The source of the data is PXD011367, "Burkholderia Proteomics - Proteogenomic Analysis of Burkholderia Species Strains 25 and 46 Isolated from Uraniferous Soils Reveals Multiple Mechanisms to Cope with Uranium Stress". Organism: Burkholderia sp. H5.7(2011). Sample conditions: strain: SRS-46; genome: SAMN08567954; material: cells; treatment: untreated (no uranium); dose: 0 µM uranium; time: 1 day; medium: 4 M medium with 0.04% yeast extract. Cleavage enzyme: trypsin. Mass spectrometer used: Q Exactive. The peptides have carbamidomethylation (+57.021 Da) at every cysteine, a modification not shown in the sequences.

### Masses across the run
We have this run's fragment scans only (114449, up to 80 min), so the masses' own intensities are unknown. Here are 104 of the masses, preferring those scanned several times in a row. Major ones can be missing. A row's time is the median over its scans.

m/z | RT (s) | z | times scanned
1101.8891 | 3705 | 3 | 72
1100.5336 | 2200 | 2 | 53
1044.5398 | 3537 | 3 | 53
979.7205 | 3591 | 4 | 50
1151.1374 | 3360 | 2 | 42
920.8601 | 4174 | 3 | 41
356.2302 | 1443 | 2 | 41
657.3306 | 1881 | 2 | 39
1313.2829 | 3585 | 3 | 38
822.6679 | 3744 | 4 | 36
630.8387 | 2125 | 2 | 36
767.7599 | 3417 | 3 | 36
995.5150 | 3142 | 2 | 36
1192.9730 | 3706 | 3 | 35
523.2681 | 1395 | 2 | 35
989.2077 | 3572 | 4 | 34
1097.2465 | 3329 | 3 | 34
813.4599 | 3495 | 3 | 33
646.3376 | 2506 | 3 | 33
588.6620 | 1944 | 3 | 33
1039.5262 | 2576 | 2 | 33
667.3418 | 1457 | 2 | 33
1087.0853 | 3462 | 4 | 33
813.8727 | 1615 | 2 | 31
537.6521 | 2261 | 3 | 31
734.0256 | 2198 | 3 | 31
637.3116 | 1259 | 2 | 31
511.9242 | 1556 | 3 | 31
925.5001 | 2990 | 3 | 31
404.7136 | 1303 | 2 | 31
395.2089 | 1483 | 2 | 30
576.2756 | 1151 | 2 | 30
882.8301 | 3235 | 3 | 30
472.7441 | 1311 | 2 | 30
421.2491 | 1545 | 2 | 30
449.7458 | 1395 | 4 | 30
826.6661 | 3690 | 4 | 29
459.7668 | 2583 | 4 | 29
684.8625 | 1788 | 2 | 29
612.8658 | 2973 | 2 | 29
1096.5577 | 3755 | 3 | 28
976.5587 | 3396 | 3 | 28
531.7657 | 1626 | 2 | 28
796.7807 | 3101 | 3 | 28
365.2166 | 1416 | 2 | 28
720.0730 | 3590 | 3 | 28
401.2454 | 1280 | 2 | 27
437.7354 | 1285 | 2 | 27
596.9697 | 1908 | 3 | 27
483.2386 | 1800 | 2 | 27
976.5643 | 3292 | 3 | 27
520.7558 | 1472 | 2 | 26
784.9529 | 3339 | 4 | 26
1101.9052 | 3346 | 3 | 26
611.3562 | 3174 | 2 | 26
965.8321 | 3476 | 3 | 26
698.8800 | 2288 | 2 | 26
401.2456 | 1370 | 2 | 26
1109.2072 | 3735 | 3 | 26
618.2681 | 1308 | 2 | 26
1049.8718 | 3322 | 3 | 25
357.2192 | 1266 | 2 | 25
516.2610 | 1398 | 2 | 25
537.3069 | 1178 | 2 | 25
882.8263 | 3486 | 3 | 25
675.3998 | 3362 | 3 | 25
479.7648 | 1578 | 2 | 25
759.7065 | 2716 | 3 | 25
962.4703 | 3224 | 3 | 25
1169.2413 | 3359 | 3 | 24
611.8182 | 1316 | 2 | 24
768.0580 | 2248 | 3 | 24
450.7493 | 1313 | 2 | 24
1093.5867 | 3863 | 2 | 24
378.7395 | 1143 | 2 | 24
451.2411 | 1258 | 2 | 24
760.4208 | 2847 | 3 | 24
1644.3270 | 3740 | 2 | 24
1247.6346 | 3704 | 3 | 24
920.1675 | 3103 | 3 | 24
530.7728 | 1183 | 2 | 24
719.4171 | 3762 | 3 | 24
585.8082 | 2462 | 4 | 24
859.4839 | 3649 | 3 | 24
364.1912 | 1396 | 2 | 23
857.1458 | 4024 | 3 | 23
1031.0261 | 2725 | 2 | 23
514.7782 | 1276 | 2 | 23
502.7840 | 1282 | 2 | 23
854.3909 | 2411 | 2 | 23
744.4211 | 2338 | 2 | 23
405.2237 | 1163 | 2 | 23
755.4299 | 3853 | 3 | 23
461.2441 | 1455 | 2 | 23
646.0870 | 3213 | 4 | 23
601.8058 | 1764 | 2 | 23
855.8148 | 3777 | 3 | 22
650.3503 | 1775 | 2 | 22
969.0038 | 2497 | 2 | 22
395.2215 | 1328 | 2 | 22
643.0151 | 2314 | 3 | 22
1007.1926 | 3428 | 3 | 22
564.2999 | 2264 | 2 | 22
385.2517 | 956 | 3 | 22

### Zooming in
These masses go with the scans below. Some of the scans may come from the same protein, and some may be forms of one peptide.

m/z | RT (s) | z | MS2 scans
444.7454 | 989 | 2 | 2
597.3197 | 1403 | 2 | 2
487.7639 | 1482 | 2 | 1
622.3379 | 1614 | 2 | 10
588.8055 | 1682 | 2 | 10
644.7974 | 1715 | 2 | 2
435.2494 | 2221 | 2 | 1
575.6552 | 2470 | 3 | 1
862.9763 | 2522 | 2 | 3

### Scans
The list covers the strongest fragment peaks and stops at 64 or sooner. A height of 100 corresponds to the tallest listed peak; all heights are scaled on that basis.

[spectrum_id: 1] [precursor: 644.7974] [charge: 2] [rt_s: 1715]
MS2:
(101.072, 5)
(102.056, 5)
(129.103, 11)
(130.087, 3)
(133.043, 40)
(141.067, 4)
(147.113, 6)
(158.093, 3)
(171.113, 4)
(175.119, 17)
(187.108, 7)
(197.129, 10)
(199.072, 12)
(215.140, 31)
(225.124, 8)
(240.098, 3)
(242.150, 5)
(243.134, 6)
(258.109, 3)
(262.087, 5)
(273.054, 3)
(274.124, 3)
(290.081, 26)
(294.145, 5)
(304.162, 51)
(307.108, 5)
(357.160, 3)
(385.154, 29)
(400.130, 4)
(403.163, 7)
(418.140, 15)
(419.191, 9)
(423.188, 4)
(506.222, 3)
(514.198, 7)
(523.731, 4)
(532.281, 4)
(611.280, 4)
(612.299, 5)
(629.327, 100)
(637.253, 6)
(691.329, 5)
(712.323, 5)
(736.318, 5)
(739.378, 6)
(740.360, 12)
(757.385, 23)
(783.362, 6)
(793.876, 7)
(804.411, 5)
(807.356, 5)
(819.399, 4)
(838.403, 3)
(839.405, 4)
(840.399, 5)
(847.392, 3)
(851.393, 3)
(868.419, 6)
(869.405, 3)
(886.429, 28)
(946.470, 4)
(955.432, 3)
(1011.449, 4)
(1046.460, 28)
Best candidate: ELCEQPLDER (confidence 99%)
From: Transposase (WI38_27675, A0A117YC94, Burkholderia ubonensis)
Fragment matches: y(1) at 175.12, y(2) at 304.16, y(3) at 419.19, y(5) at 629.33, y(6) at 757.39, y(7) at 886.43, y(8) at 1046.46, y(8)++ at 523.73, b(2) at 243.13, b(3) at 403.16, y(1)-NH3 at 158.09, y(5)-NH3 at 612.30, y(6)-H2O at 739.38, y(6)-NH3 at 740.36, y(7)-H2O at 868.42, y(7)-NH3 at 869.41, b(2)-H2O at 225.12, b(3)-H2O at 385.15, b(4)-H2O at 514.20, a(1) at 102.06, a(2) at 215.14, internal-EQ-H2O at 240.10, internal-EQ at 258.11, internal-CE-CO at 262.09, internal-LC at 274.12, internal-CE at 290.08, internal-CEQ-H2O at 400.13, internal-CEQ at 418.14, Imm-Q at 101.07, Imm-C(cam) at 133.04

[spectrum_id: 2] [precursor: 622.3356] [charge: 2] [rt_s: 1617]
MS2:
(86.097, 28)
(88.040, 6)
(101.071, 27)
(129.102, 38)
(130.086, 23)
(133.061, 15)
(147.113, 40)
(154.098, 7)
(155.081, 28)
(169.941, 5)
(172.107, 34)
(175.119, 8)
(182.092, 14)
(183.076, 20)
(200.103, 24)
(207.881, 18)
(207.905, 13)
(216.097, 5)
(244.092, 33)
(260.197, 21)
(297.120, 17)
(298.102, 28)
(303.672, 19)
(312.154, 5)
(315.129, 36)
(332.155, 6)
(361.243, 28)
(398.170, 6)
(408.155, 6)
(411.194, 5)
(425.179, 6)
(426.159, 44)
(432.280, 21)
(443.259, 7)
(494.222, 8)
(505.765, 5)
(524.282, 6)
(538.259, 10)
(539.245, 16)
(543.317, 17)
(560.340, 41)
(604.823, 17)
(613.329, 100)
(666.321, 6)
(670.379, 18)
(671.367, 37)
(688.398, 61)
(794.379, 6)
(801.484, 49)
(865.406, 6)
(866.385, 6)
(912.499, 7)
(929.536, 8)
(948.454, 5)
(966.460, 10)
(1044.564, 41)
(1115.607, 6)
Best candidate: QADQLQQATLK (confidence 99%)
From: Transposase (WI38_27675, A0A117YC94, Burkholderia ubonensis)
Fragment matches: y(1) at 147.11, y(2) at 260.20, y(3) at 361.24, y(4) at 432.28, y(5) at 560.34, y(6) at 688.40, y(7) at 801.48, y(8) at 929.54, y(9) at 1044.56, y(10) at 1115.61, b(2) at 200.10, b(3) at 315.13, y(1)-H2O at 129.10, y(1)-NH3 at 130.09, y(5)-NH3 at 543.32, y(6)-H2O at 670.38, y(6)-NH3 at 671.37, y(8)-NH3 at 912.50, b(2)-H2O at 182.09, b(2)-NH3 at 183.08, b(3)-H2O at 297.12, b(3)-NH3 at 298.10, b(4)-H2O at 425.18, b(4)-NH3 at 426.16, b(5)-H2O at 538.26, b(5)-NH3 at 539.25, b(6)-H2O at 666.32, b(7)-H2O at 794.38, b(8)-H2O at 865.41, b(8)-NH3 at 866.39, b(9)-H2O at 966.46, a(1) at 101.07, a(2) at 172.11, p-H2O++ at 613.33, internal-DQ-CO at 216.10, internal-DQ at 244.09, Imm-L/I at 86.10, Imm-D at 88.04

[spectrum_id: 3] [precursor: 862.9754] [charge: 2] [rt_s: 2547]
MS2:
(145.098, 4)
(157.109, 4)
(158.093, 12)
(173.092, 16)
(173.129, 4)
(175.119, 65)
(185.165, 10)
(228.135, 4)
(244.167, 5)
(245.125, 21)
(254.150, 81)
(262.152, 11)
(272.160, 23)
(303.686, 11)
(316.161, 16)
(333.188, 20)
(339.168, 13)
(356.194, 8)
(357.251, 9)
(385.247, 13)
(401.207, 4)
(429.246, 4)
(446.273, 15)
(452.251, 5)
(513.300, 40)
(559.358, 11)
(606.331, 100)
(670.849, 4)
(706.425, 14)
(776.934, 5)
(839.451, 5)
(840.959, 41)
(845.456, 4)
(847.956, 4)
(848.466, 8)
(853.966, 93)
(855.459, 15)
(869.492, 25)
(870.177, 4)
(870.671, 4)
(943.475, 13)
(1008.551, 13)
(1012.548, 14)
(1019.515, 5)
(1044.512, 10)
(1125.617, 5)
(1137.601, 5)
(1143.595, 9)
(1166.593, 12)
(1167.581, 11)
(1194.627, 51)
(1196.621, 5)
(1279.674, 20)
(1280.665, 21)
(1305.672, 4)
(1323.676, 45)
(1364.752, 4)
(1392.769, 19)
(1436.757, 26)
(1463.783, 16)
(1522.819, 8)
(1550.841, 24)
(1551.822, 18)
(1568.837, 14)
Best candidate: ATVIEGERYFLLASR (confidence 99%)
From: Transposase (WI38_27675, A0A117YC94, Burkholderia ubonensis)
Fragment matches: y(1) at 175.12, y(2) at 262.15, y(3) at 333.19, y(4) at 446.27, y(5) at 559.36, y(6) at 706.43, y(7) at 869.49, y(8)++ at 513.30, y(10)++ at 606.33, y(11)++ at 670.85, y(13)++ at 776.93, b(2) at 173.09, b(3) at 272.16, b(4) at 385.25, b(9) at 1019.52, b(10) at 1166.59, b(11) at 1279.67, b(12) at 1392.77, b(13) at 1463.78, b(14) at 1550.84, y(1)-H2O at 157.11, y(1)-NH3 at 158.09, y(2)-NH3 at 245.13, y(3)-NH3 at 316.16, y(4)-NH3 at 429.25, y(8)-NH3 at 1008.55, y(9)-NH3 at 1137.60, y(10)-NH3 at 1194.63, y(11)-NH3 at 1323.68, y(12)-NH3 at 1436.76, b(3)-H2O at 254.15, a(2) at 145.10, a(3) at 244.17, a(12) at 1364.75, p-H2O++ at 853.97
Looks chimeric with: QVQLLVTPSDEASLPK [z=2] - b(2) at 228.14, b(3) at 356.19, y(3) at 357.25, y(9) at 943.48, y(11) at 1143.60

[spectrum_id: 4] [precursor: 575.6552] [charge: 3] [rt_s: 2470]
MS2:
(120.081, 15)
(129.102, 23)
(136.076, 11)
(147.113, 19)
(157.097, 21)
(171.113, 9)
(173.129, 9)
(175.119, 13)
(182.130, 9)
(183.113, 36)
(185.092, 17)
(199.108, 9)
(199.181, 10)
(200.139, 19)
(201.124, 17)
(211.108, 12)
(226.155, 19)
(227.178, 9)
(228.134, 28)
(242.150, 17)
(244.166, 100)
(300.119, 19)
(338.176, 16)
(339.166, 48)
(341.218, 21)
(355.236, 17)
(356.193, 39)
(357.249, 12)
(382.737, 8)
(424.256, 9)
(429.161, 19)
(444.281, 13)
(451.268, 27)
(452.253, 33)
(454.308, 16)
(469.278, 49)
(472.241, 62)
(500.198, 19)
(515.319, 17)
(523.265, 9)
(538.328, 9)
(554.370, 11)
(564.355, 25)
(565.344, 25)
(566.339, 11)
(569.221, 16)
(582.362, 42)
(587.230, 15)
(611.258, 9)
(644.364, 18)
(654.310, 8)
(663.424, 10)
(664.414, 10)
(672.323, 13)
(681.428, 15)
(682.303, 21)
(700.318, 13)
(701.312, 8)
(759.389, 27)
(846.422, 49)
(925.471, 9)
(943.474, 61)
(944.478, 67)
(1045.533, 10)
Best candidate: QVQLLVTPSDEASLPK (confidence 99%)
From: Transposase (WI38_27675, A0A117YC94, Burkholderia ubonensis)
Fragment matches: y(1) at 147.11, y(2) at 244.17, y(3) at 357.25, y(4) at 444.28, y(5) at 515.32, y(6) at 644.36, y(7) at 759.39, y(8) at 846.42, y(9) at 943.47, y(9)++ at 472.24, b(2) at 228.13, b(3) at 356.19, b(4) at 469.28, b(5) at 582.36, b(6) at 681.43, y(1)-H2O at 129.10, y(2)-H2O at 226.16, y(9)-H2O at 925.47, b(2)-NH3 at 211.11, b(3)-NH3 at 339.17, b(4)-H2O at 451.27, b(4)-NH3 at 452.25, b(5)-H2O at 564.36, b(6)-H2O at 663.42, a(2) at 200.14, a(5) at 554.37, internal-PS-CO at 157.10, internal-TP-CO at 171.11, internal-VT-CO at 173.13, internal-VT-H2O at 183.11, internal-PS at 185.09, internal-TP at 199.11, internal-LL-CO at 199.18, internal-VT at 201.12, internal-LL at 227.18, internal-QL at 242.15, internal-PSD at 300.12, internal-VQL at 341.22, internal-QLL at 355.24, internal-PSDE at 429.16, internal-PSDEA at 500.20, internal-PSDEAS at 587.23, y(9) iso1 at 944.48

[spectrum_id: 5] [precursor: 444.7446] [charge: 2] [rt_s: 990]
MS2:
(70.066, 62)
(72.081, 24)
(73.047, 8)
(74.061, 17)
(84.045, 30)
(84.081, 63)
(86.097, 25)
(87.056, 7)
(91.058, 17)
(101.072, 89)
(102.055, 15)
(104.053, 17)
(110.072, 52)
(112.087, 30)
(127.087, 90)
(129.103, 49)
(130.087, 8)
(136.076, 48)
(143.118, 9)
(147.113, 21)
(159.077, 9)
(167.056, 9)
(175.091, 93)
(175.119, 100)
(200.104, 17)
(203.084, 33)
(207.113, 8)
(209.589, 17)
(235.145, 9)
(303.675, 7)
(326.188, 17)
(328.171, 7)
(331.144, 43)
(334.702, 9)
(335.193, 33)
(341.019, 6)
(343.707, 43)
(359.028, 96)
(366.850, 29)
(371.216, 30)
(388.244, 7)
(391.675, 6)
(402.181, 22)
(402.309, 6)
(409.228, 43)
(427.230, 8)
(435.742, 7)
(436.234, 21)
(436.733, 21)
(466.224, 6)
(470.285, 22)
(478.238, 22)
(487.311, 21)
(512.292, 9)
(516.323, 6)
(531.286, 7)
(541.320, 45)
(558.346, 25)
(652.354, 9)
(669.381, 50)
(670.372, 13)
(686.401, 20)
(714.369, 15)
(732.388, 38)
Best candidate: AMQAVGRR (confidence 99%)
From: Transposase (WI38_27675, A0A117YC94, Burkholderia ubonensis)
Fragment matches: y(1) at 175.12, y(3) at 388.24, y(4) at 487.31, y(5) at 558.35, y(6) at 686.40, y(6)++ at 343.71, y(7)++ at 409.23, b(2) at 203.08, b(3) at 331.14, b(4) at 402.18, b(7) at 714.37, y(3)-NH3 at 371.22, y(4)-NH3 at 470.29, y(5)-NH3 at 541.32, y(6)-NH3 at 669.38, y(6)-NH3++ at 335.19, a(2) at 175.09, p-H2O++ at 435.74, p-NH3++ at 436.23, internal-QA at 200.10, Imm-V at 72.08, Imm-Q-NH3 at 84.05, Imm-Q at 101.07, Imm-M at 104.05, Imm-R-NH3 at 112.09, p-NH3++ iso1 at 436.73

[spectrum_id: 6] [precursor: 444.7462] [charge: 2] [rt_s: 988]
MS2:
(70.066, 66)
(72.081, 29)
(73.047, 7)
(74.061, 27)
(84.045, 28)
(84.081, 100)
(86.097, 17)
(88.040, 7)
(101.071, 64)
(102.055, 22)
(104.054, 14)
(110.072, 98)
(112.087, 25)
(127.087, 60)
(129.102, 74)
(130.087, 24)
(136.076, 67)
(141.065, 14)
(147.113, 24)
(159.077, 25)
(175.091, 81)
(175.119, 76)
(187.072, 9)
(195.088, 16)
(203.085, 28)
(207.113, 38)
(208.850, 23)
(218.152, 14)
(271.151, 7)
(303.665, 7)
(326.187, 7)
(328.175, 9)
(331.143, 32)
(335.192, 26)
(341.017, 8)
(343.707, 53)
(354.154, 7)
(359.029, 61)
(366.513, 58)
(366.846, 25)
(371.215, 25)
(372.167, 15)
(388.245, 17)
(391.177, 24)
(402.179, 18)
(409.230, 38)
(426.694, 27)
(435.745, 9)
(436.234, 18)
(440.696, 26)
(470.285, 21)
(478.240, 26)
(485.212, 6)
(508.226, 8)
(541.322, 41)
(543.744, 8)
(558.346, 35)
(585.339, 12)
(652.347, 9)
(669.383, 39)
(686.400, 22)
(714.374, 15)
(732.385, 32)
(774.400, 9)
Same precursor as scan 5 and at about the same time. Recurring here: that scan's b(4), b(7), y(1), y(3), y(5), y(6), y(6)++ and y(7)++.
Best candidate: AMQAVGRR (confidence 99%)
From: Transposase (WI38_27675, A0A117YC94, Burkholderia ubonensis)
Fragment matches: y(1) at 175.12, y(3) at 388.25, y(5) at 558.35, y(6) at 686.40, y(6)++ at 343.71, y(7)++ at 409.23, b(2) at 203.09, b(3) at 331.14, b(4) at 402.18, b(7) at 714.37, y(3)-NH3 at 371.22, y(4)-NH3 at 470.29, y(5)-NH3 at 541.32, y(6)-NH3 at 669.38, y(6)-NH3++ at 335.19, a(2) at 175.09, p-H2O++ at 435.75, p-NH3++ at 436.23, Imm-V at 72.08, Imm-Q-NH3 at 84.05, Imm-Q at 101.07, Imm-M at 104.05, Imm-R-NH3 at 112.09

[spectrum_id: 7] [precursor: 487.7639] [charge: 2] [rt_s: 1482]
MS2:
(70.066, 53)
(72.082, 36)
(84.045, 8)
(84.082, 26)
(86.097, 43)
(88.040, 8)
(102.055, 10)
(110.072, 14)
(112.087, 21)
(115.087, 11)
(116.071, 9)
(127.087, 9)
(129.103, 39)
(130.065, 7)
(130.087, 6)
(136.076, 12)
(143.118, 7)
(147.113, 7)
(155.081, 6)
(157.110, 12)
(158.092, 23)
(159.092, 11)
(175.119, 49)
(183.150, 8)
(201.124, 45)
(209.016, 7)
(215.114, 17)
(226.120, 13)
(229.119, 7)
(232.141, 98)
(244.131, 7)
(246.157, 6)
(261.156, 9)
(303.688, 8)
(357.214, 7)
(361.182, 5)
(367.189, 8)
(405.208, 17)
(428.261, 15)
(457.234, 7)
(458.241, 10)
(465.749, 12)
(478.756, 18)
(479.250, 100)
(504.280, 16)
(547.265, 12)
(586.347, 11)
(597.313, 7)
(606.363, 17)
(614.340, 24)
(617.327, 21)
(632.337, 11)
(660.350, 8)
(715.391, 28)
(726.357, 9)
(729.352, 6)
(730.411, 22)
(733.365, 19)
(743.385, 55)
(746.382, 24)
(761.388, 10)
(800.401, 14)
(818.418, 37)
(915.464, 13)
Best candidate: RGTLWEGR (confidence 99%)
From: Transposase (WI38_27675, A0A117YC94, Burkholderia ubonensis)
Fragment matches: y(1) at 175.12, y(2) at 232.14, y(3) at 361.18, y(4) at 547.27, y(5) at 660.35, y(6) at 761.39, y(7) at 818.42, b(4) at 428.26, b(5) at 614.34, b(6) at 743.39, b(7) at 800.40, y(1)-H2O at 157.11, y(1)-NH3 at 158.09, y(2)-NH3 at 215.11, b(5)-NH3 at 597.31, b(6)-NH3 at 726.36, a(5) at 586.35, a(6) at 715.39, p-H2O++ at 478.76, p-NH3++ at 479.25, internal-GTLW at 458.24, Imm-E-H2O at 84.05, Imm-L/I at 86.10, Imm-E at 102.06, Imm-R-NH3 at 112.09, Imm-W at 159.09

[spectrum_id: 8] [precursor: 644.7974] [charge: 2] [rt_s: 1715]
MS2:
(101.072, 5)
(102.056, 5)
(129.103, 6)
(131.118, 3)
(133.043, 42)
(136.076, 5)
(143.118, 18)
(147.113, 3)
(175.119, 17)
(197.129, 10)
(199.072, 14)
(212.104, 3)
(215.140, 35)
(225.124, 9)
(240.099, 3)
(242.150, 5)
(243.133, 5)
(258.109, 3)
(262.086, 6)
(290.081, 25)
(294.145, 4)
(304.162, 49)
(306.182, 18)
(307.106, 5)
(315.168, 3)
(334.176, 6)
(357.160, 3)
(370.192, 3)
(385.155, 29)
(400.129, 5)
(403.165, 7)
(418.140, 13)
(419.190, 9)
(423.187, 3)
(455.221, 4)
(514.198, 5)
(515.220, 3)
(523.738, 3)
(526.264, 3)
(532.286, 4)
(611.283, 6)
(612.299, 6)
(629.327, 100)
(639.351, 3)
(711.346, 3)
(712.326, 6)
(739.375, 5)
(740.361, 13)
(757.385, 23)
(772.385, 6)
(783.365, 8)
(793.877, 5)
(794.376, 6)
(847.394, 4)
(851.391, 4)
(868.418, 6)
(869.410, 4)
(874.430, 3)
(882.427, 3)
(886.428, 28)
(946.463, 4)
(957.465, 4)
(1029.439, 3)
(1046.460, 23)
Same precursor as scan 1 and at about the same time. Recurring here: that scan's y(1), y(2), y(3), y(5), y(6), y(7), y(8) and y(8)++.
Best candidate: ELCEQPLDER (confidence 99%)
From: Transposase (WI38_27675, A0A117YC94, Burkholderia ubonensis)
Fragment matches: y(1) at 175.12, y(2) at 304.16, y(3) at 419.19, y(5) at 629.33, y(5)++ at 315.17, y(6) at 757.39, y(7) at 886.43, y(8) at 1046.46, y(8)++ at 523.74, b(2) at 243.13, b(3) at 403.17, y(5)-NH3 at 612.30, y(6)-H2O at 739.38, y(6)-NH3 at 740.36, y(6)-H2O++ at 370.19, y(7)-H2O at 868.42, y(7)-NH3 at 869.41, y(8)-NH3 at 1029.44, y(8)-NH3++ at 515.22, b(2)-H2O at 225.12, b(3)-H2O at 385.16, b(4)-H2O at 514.20, a(1) at 102.06, a(2) at 215.14, internal-EQ-H2O at 240.10, internal-EQ at 258.11, internal-CE-CO at 262.09, internal-CE at 290.08, internal-CEQ-H2O at 400.13, internal-CEQ at 418.14, Imm-Q at 101.07, Imm-C(cam) at 133.04

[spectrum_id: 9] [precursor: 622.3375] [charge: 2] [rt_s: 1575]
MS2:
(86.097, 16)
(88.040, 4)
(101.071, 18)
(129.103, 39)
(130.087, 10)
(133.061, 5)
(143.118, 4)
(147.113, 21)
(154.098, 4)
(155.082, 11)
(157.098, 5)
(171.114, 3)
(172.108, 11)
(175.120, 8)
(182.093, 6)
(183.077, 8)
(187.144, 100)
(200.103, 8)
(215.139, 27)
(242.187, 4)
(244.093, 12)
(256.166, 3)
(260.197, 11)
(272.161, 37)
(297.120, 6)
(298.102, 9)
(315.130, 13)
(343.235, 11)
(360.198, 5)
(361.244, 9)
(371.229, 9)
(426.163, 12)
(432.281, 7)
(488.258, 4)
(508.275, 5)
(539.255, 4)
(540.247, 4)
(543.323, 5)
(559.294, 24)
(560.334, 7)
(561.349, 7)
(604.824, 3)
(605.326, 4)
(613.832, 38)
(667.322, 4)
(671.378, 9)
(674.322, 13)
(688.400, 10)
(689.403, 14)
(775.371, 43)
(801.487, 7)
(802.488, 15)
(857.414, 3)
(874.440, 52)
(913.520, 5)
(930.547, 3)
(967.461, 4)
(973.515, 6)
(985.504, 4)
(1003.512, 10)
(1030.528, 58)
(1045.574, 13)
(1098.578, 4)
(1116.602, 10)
Same precursor as scan 2. Recurring here: that scan's b(2), b(3), y(1), y(2), y(3), y(4), y(6) and y(7).
Best candidate: QADQLQQATLK (confidence 99%)
From: Transposase (WI38_27675, A0A117YC94, Burkholderia ubonensis)
Fragment matches: y(1) at 147.11, y(2) at 260.20, y(3) at 361.24, y(4) at 432.28, y(6) at 688.40, y(7) at 801.49, b(2) at 200.10, b(3) at 315.13, y(1)-H2O at 129.10, y(1)-NH3 at 130.09, y(2)-H2O at 242.19, y(3)-H2O at 343.24, y(5)-NH3++ at 272.16, y(6)-NH3 at 671.38, y(10)-NH3 at 1098.58, b(2)-H2O at 182.09, b(2)-NH3 at 183.08, b(3)-H2O at 297.12, b(3)-NH3 at 298.10, b(4)-NH3 at 426.16, a(1) at 101.07, a(2) at 172.11, Imm-L/I at 86.10, Imm-D at 88.04

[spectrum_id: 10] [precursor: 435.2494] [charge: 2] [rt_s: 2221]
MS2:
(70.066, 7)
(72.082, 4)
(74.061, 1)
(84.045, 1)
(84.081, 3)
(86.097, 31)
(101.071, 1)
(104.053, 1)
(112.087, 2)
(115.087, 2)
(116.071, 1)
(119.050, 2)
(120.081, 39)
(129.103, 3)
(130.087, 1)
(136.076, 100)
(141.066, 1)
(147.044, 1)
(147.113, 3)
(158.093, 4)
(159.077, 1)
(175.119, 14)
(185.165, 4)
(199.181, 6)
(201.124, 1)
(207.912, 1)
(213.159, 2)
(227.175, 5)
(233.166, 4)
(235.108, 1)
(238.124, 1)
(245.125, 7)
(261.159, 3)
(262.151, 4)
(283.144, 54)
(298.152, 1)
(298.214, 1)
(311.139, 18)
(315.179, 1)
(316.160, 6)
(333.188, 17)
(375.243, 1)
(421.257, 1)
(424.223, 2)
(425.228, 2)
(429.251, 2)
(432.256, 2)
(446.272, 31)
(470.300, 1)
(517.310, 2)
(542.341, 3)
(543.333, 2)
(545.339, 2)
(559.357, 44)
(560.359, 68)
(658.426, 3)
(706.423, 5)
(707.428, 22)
Relative to scan 3, this peptide measures about 855.45 Da lighter. Recurring here: that scan's y(1), y(2), y(3), y(4), y(5) and y(6). Moved by the same mass: that scan's b(10) to 311.14 (b(2) here), b(11) to 424.22 (b(3) here).
Best candidate: YFLLASR (confidence 99%)
From: Transposase (WI38_27675, A0A117YC94, Burkholderia ubonensis)
Fragment matches: y(1) at 175.12, y(2) at 262.15, y(3) at 333.19, y(4) at 446.27, y(5) at 559.36, y(6) at 706.42, b(2) at 311.14, b(3) at 424.22, y(1)-NH3 at 158.09, y(2)-NH3 at 245.13, y(3)-H2O at 315.18, y(3)-NH3 at 316.16, y(4)-NH3 at 429.25, a(2) at 283.14, internal-AS-H2O at 141.07, internal-AS at 159.08, internal-LL-CO at 199.18, internal-LL at 227.18, internal-FL-CO at 233.17, internal-FL at 261.16, internal-LLA at 298.21, Imm-L/I at 86.10, Imm-R-NH3 at 112.09, Imm-F at 120.08, Imm-Y at 136.08

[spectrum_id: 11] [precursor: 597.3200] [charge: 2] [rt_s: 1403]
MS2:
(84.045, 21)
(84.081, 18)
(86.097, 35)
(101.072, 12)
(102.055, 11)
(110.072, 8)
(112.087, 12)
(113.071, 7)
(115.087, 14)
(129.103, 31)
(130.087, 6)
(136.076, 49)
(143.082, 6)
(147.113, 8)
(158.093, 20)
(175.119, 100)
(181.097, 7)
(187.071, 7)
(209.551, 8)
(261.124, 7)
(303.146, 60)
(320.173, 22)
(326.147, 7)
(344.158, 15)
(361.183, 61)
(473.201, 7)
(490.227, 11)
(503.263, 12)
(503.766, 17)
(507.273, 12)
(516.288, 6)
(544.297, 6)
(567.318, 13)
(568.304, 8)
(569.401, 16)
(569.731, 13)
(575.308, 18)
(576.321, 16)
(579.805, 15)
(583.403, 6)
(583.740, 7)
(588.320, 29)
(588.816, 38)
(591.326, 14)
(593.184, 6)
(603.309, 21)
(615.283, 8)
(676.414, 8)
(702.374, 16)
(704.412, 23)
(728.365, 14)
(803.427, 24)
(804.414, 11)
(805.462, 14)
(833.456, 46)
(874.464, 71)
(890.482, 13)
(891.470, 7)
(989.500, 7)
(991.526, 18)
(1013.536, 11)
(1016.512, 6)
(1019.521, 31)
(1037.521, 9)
Best candidate: YRATVIEGER (confidence 99%)
From: Transposase (WI38_27675, A0A117YC94, Burkholderia ubonensis)
Fragment matches: y(1) at 175.12, y(3) at 361.18, y(4) at 490.23, y(5) at 603.31, y(6) at 702.37, y(7) at 803.43, y(8) at 874.46, b(2) at 320.17, b(5) at 591.33, b(6) at 704.41, b(7) at 833.46, b(8) at 890.48, b(9) at 1019.52, y(1)-NH3 at 158.09, y(3)-NH3 at 344.16, y(4)-NH3 at 473.20, y(9)-NH3 at 1013.54, y(9)-NH3++ at 507.27, b(2)-NH3 at 303.15, a(6) at 676.41, a(7) at 805.46, a(9) at 991.53, p-H2O++ at 588.32, internal-EG at 187.07, Imm-E-H2O at 84.05, Imm-L/I at 86.10, Imm-E at 102.06, Imm-R-NH3 at 112.09, Imm-Y at 136.08, p-H2O++ iso1 at 588.82

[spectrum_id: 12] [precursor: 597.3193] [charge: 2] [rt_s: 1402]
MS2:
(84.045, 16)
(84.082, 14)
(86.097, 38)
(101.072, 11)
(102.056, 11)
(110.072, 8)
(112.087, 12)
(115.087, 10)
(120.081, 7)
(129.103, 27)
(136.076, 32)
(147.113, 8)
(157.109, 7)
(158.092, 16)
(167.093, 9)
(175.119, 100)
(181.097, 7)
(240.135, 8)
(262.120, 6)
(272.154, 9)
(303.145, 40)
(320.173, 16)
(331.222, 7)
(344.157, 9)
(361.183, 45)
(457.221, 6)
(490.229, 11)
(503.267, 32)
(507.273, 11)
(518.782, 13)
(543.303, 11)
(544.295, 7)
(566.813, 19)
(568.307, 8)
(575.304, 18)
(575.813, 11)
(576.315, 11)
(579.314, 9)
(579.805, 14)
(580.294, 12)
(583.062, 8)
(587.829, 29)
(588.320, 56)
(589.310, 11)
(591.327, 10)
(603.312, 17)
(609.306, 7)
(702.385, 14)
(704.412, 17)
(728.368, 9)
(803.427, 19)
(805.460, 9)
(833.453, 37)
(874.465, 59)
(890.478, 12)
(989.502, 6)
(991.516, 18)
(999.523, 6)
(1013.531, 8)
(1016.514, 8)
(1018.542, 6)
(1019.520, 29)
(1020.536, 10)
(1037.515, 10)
The same precursor as scan 11 and at about the same time. The peaks in common include that scan's b(9), y(1), y(3), y(4), y(5), y(6), y(7) and y(8).
Best candidate: YRATVIEGER (confidence 99%)
From: Transposase (WI38_27675, A0A117YC94, Burkholderia ubonensis)
Fragment matches: y(1) at 175.12, y(3) at 361.18, y(4) at 490.23, y(5) at 603.31, y(6) at 702.39, y(7) at 803.43, y(8) at 874.47, b(2) at 320.17, b(5) at 591.33, b(6) at 704.41, b(7) at 833.45, b(8) at 890.48, b(9) at 1019.52, y(1)-H2O at 157.11, y(1)-NH3 at 158.09, y(3)-NH3 at 344.16, y(9)-NH3 at 1013.53, y(9)-NH3++ at 507.27, b(2)-NH3 at 303.15, a(7) at 805.46, p-H2O++ at 588.32, Imm-E-H2O at 84.05, Imm-L/I at 86.10, Imm-E at 102.06, Imm-R-NH3 at 112.09, Imm-Y at 136.08

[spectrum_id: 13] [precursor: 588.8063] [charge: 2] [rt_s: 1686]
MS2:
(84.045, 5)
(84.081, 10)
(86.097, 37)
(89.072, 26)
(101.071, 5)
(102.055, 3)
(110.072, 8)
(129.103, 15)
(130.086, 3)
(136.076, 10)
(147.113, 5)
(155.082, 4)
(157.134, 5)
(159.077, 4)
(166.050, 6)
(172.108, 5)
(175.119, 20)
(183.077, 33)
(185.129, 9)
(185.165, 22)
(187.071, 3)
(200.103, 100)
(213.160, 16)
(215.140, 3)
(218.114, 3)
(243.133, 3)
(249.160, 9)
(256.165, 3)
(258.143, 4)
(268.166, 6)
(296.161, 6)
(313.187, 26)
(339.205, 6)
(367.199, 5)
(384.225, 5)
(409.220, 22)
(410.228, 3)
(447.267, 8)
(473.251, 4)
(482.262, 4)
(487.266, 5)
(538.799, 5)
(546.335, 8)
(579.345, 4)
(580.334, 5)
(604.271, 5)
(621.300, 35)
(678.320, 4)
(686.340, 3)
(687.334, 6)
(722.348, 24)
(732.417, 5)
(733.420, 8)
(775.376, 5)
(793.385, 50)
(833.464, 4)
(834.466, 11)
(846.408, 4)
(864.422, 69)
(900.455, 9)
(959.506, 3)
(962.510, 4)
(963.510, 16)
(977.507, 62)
Best candidate: AQLAATPDAYR (confidence 99%)
From: Transposase (WI38_27675, A0A117YC94, Burkholderia ubonensis)
Fragment matches: y(1) at 175.12, y(3) at 409.22, y(5) at 621.30, y(6) at 722.35, y(7) at 793.39, y(8) at 864.42, y(9) at 977.51, b(2) at 200.10, b(3) at 313.19, b(4) at 384.23, y(5)-NH3 at 604.27, y(7)-H2O at 775.38, y(8)-H2O at 846.41, b(2)-NH3 at 183.08, b(3)-NH3 at 296.16, b(4)-NH3 at 367.20, a(2) at 172.11, internal-LA-CO at 157.13, internal-DA-CO at 159.08, internal-LA at 185.13, internal-DA at 187.07, internal-LAA at 256.17, Imm-Q-NH3 at 84.05, Imm-L/I at 86.10, Imm-Q at 101.07, Imm-Y at 136.08

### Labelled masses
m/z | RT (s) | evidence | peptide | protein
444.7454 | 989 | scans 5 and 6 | AMQAVGRR | Transposase (A0A117YC94)
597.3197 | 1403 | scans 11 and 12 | YRATVIEGER | Transposase (A0A117YC94)
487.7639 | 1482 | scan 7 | RGTLWEGR | Transposase (A0A117YC94)
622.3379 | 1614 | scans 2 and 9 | QADQLQQATLK | Transposase (A0A117YC94)
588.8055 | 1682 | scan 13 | AQLAATPDAYR | Transposase (A0A117YC94)
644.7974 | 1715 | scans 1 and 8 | ELCEQPLDER | Transposase (A0A117YC94)
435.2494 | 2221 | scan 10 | YFLLASR | Transposase (A0A117YC94)
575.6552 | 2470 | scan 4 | QVQLLVTPSDEASLPK | Transposase (A0A117YC94)
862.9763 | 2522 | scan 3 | ATVIEGERYFLLASR | Transposase (A0A117YC94)

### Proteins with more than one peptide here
- Scans 1, 2, 3, 4, 5, 6, 7, 8, 9, 10, 11, 12 and 13: 9 peptides of Transposase (WI38_27675, A0A117YC94, Burkholderia ubonensis). These scans cover residues 60-83, 95-119, 128-138 and 176-196 of its 237 residues.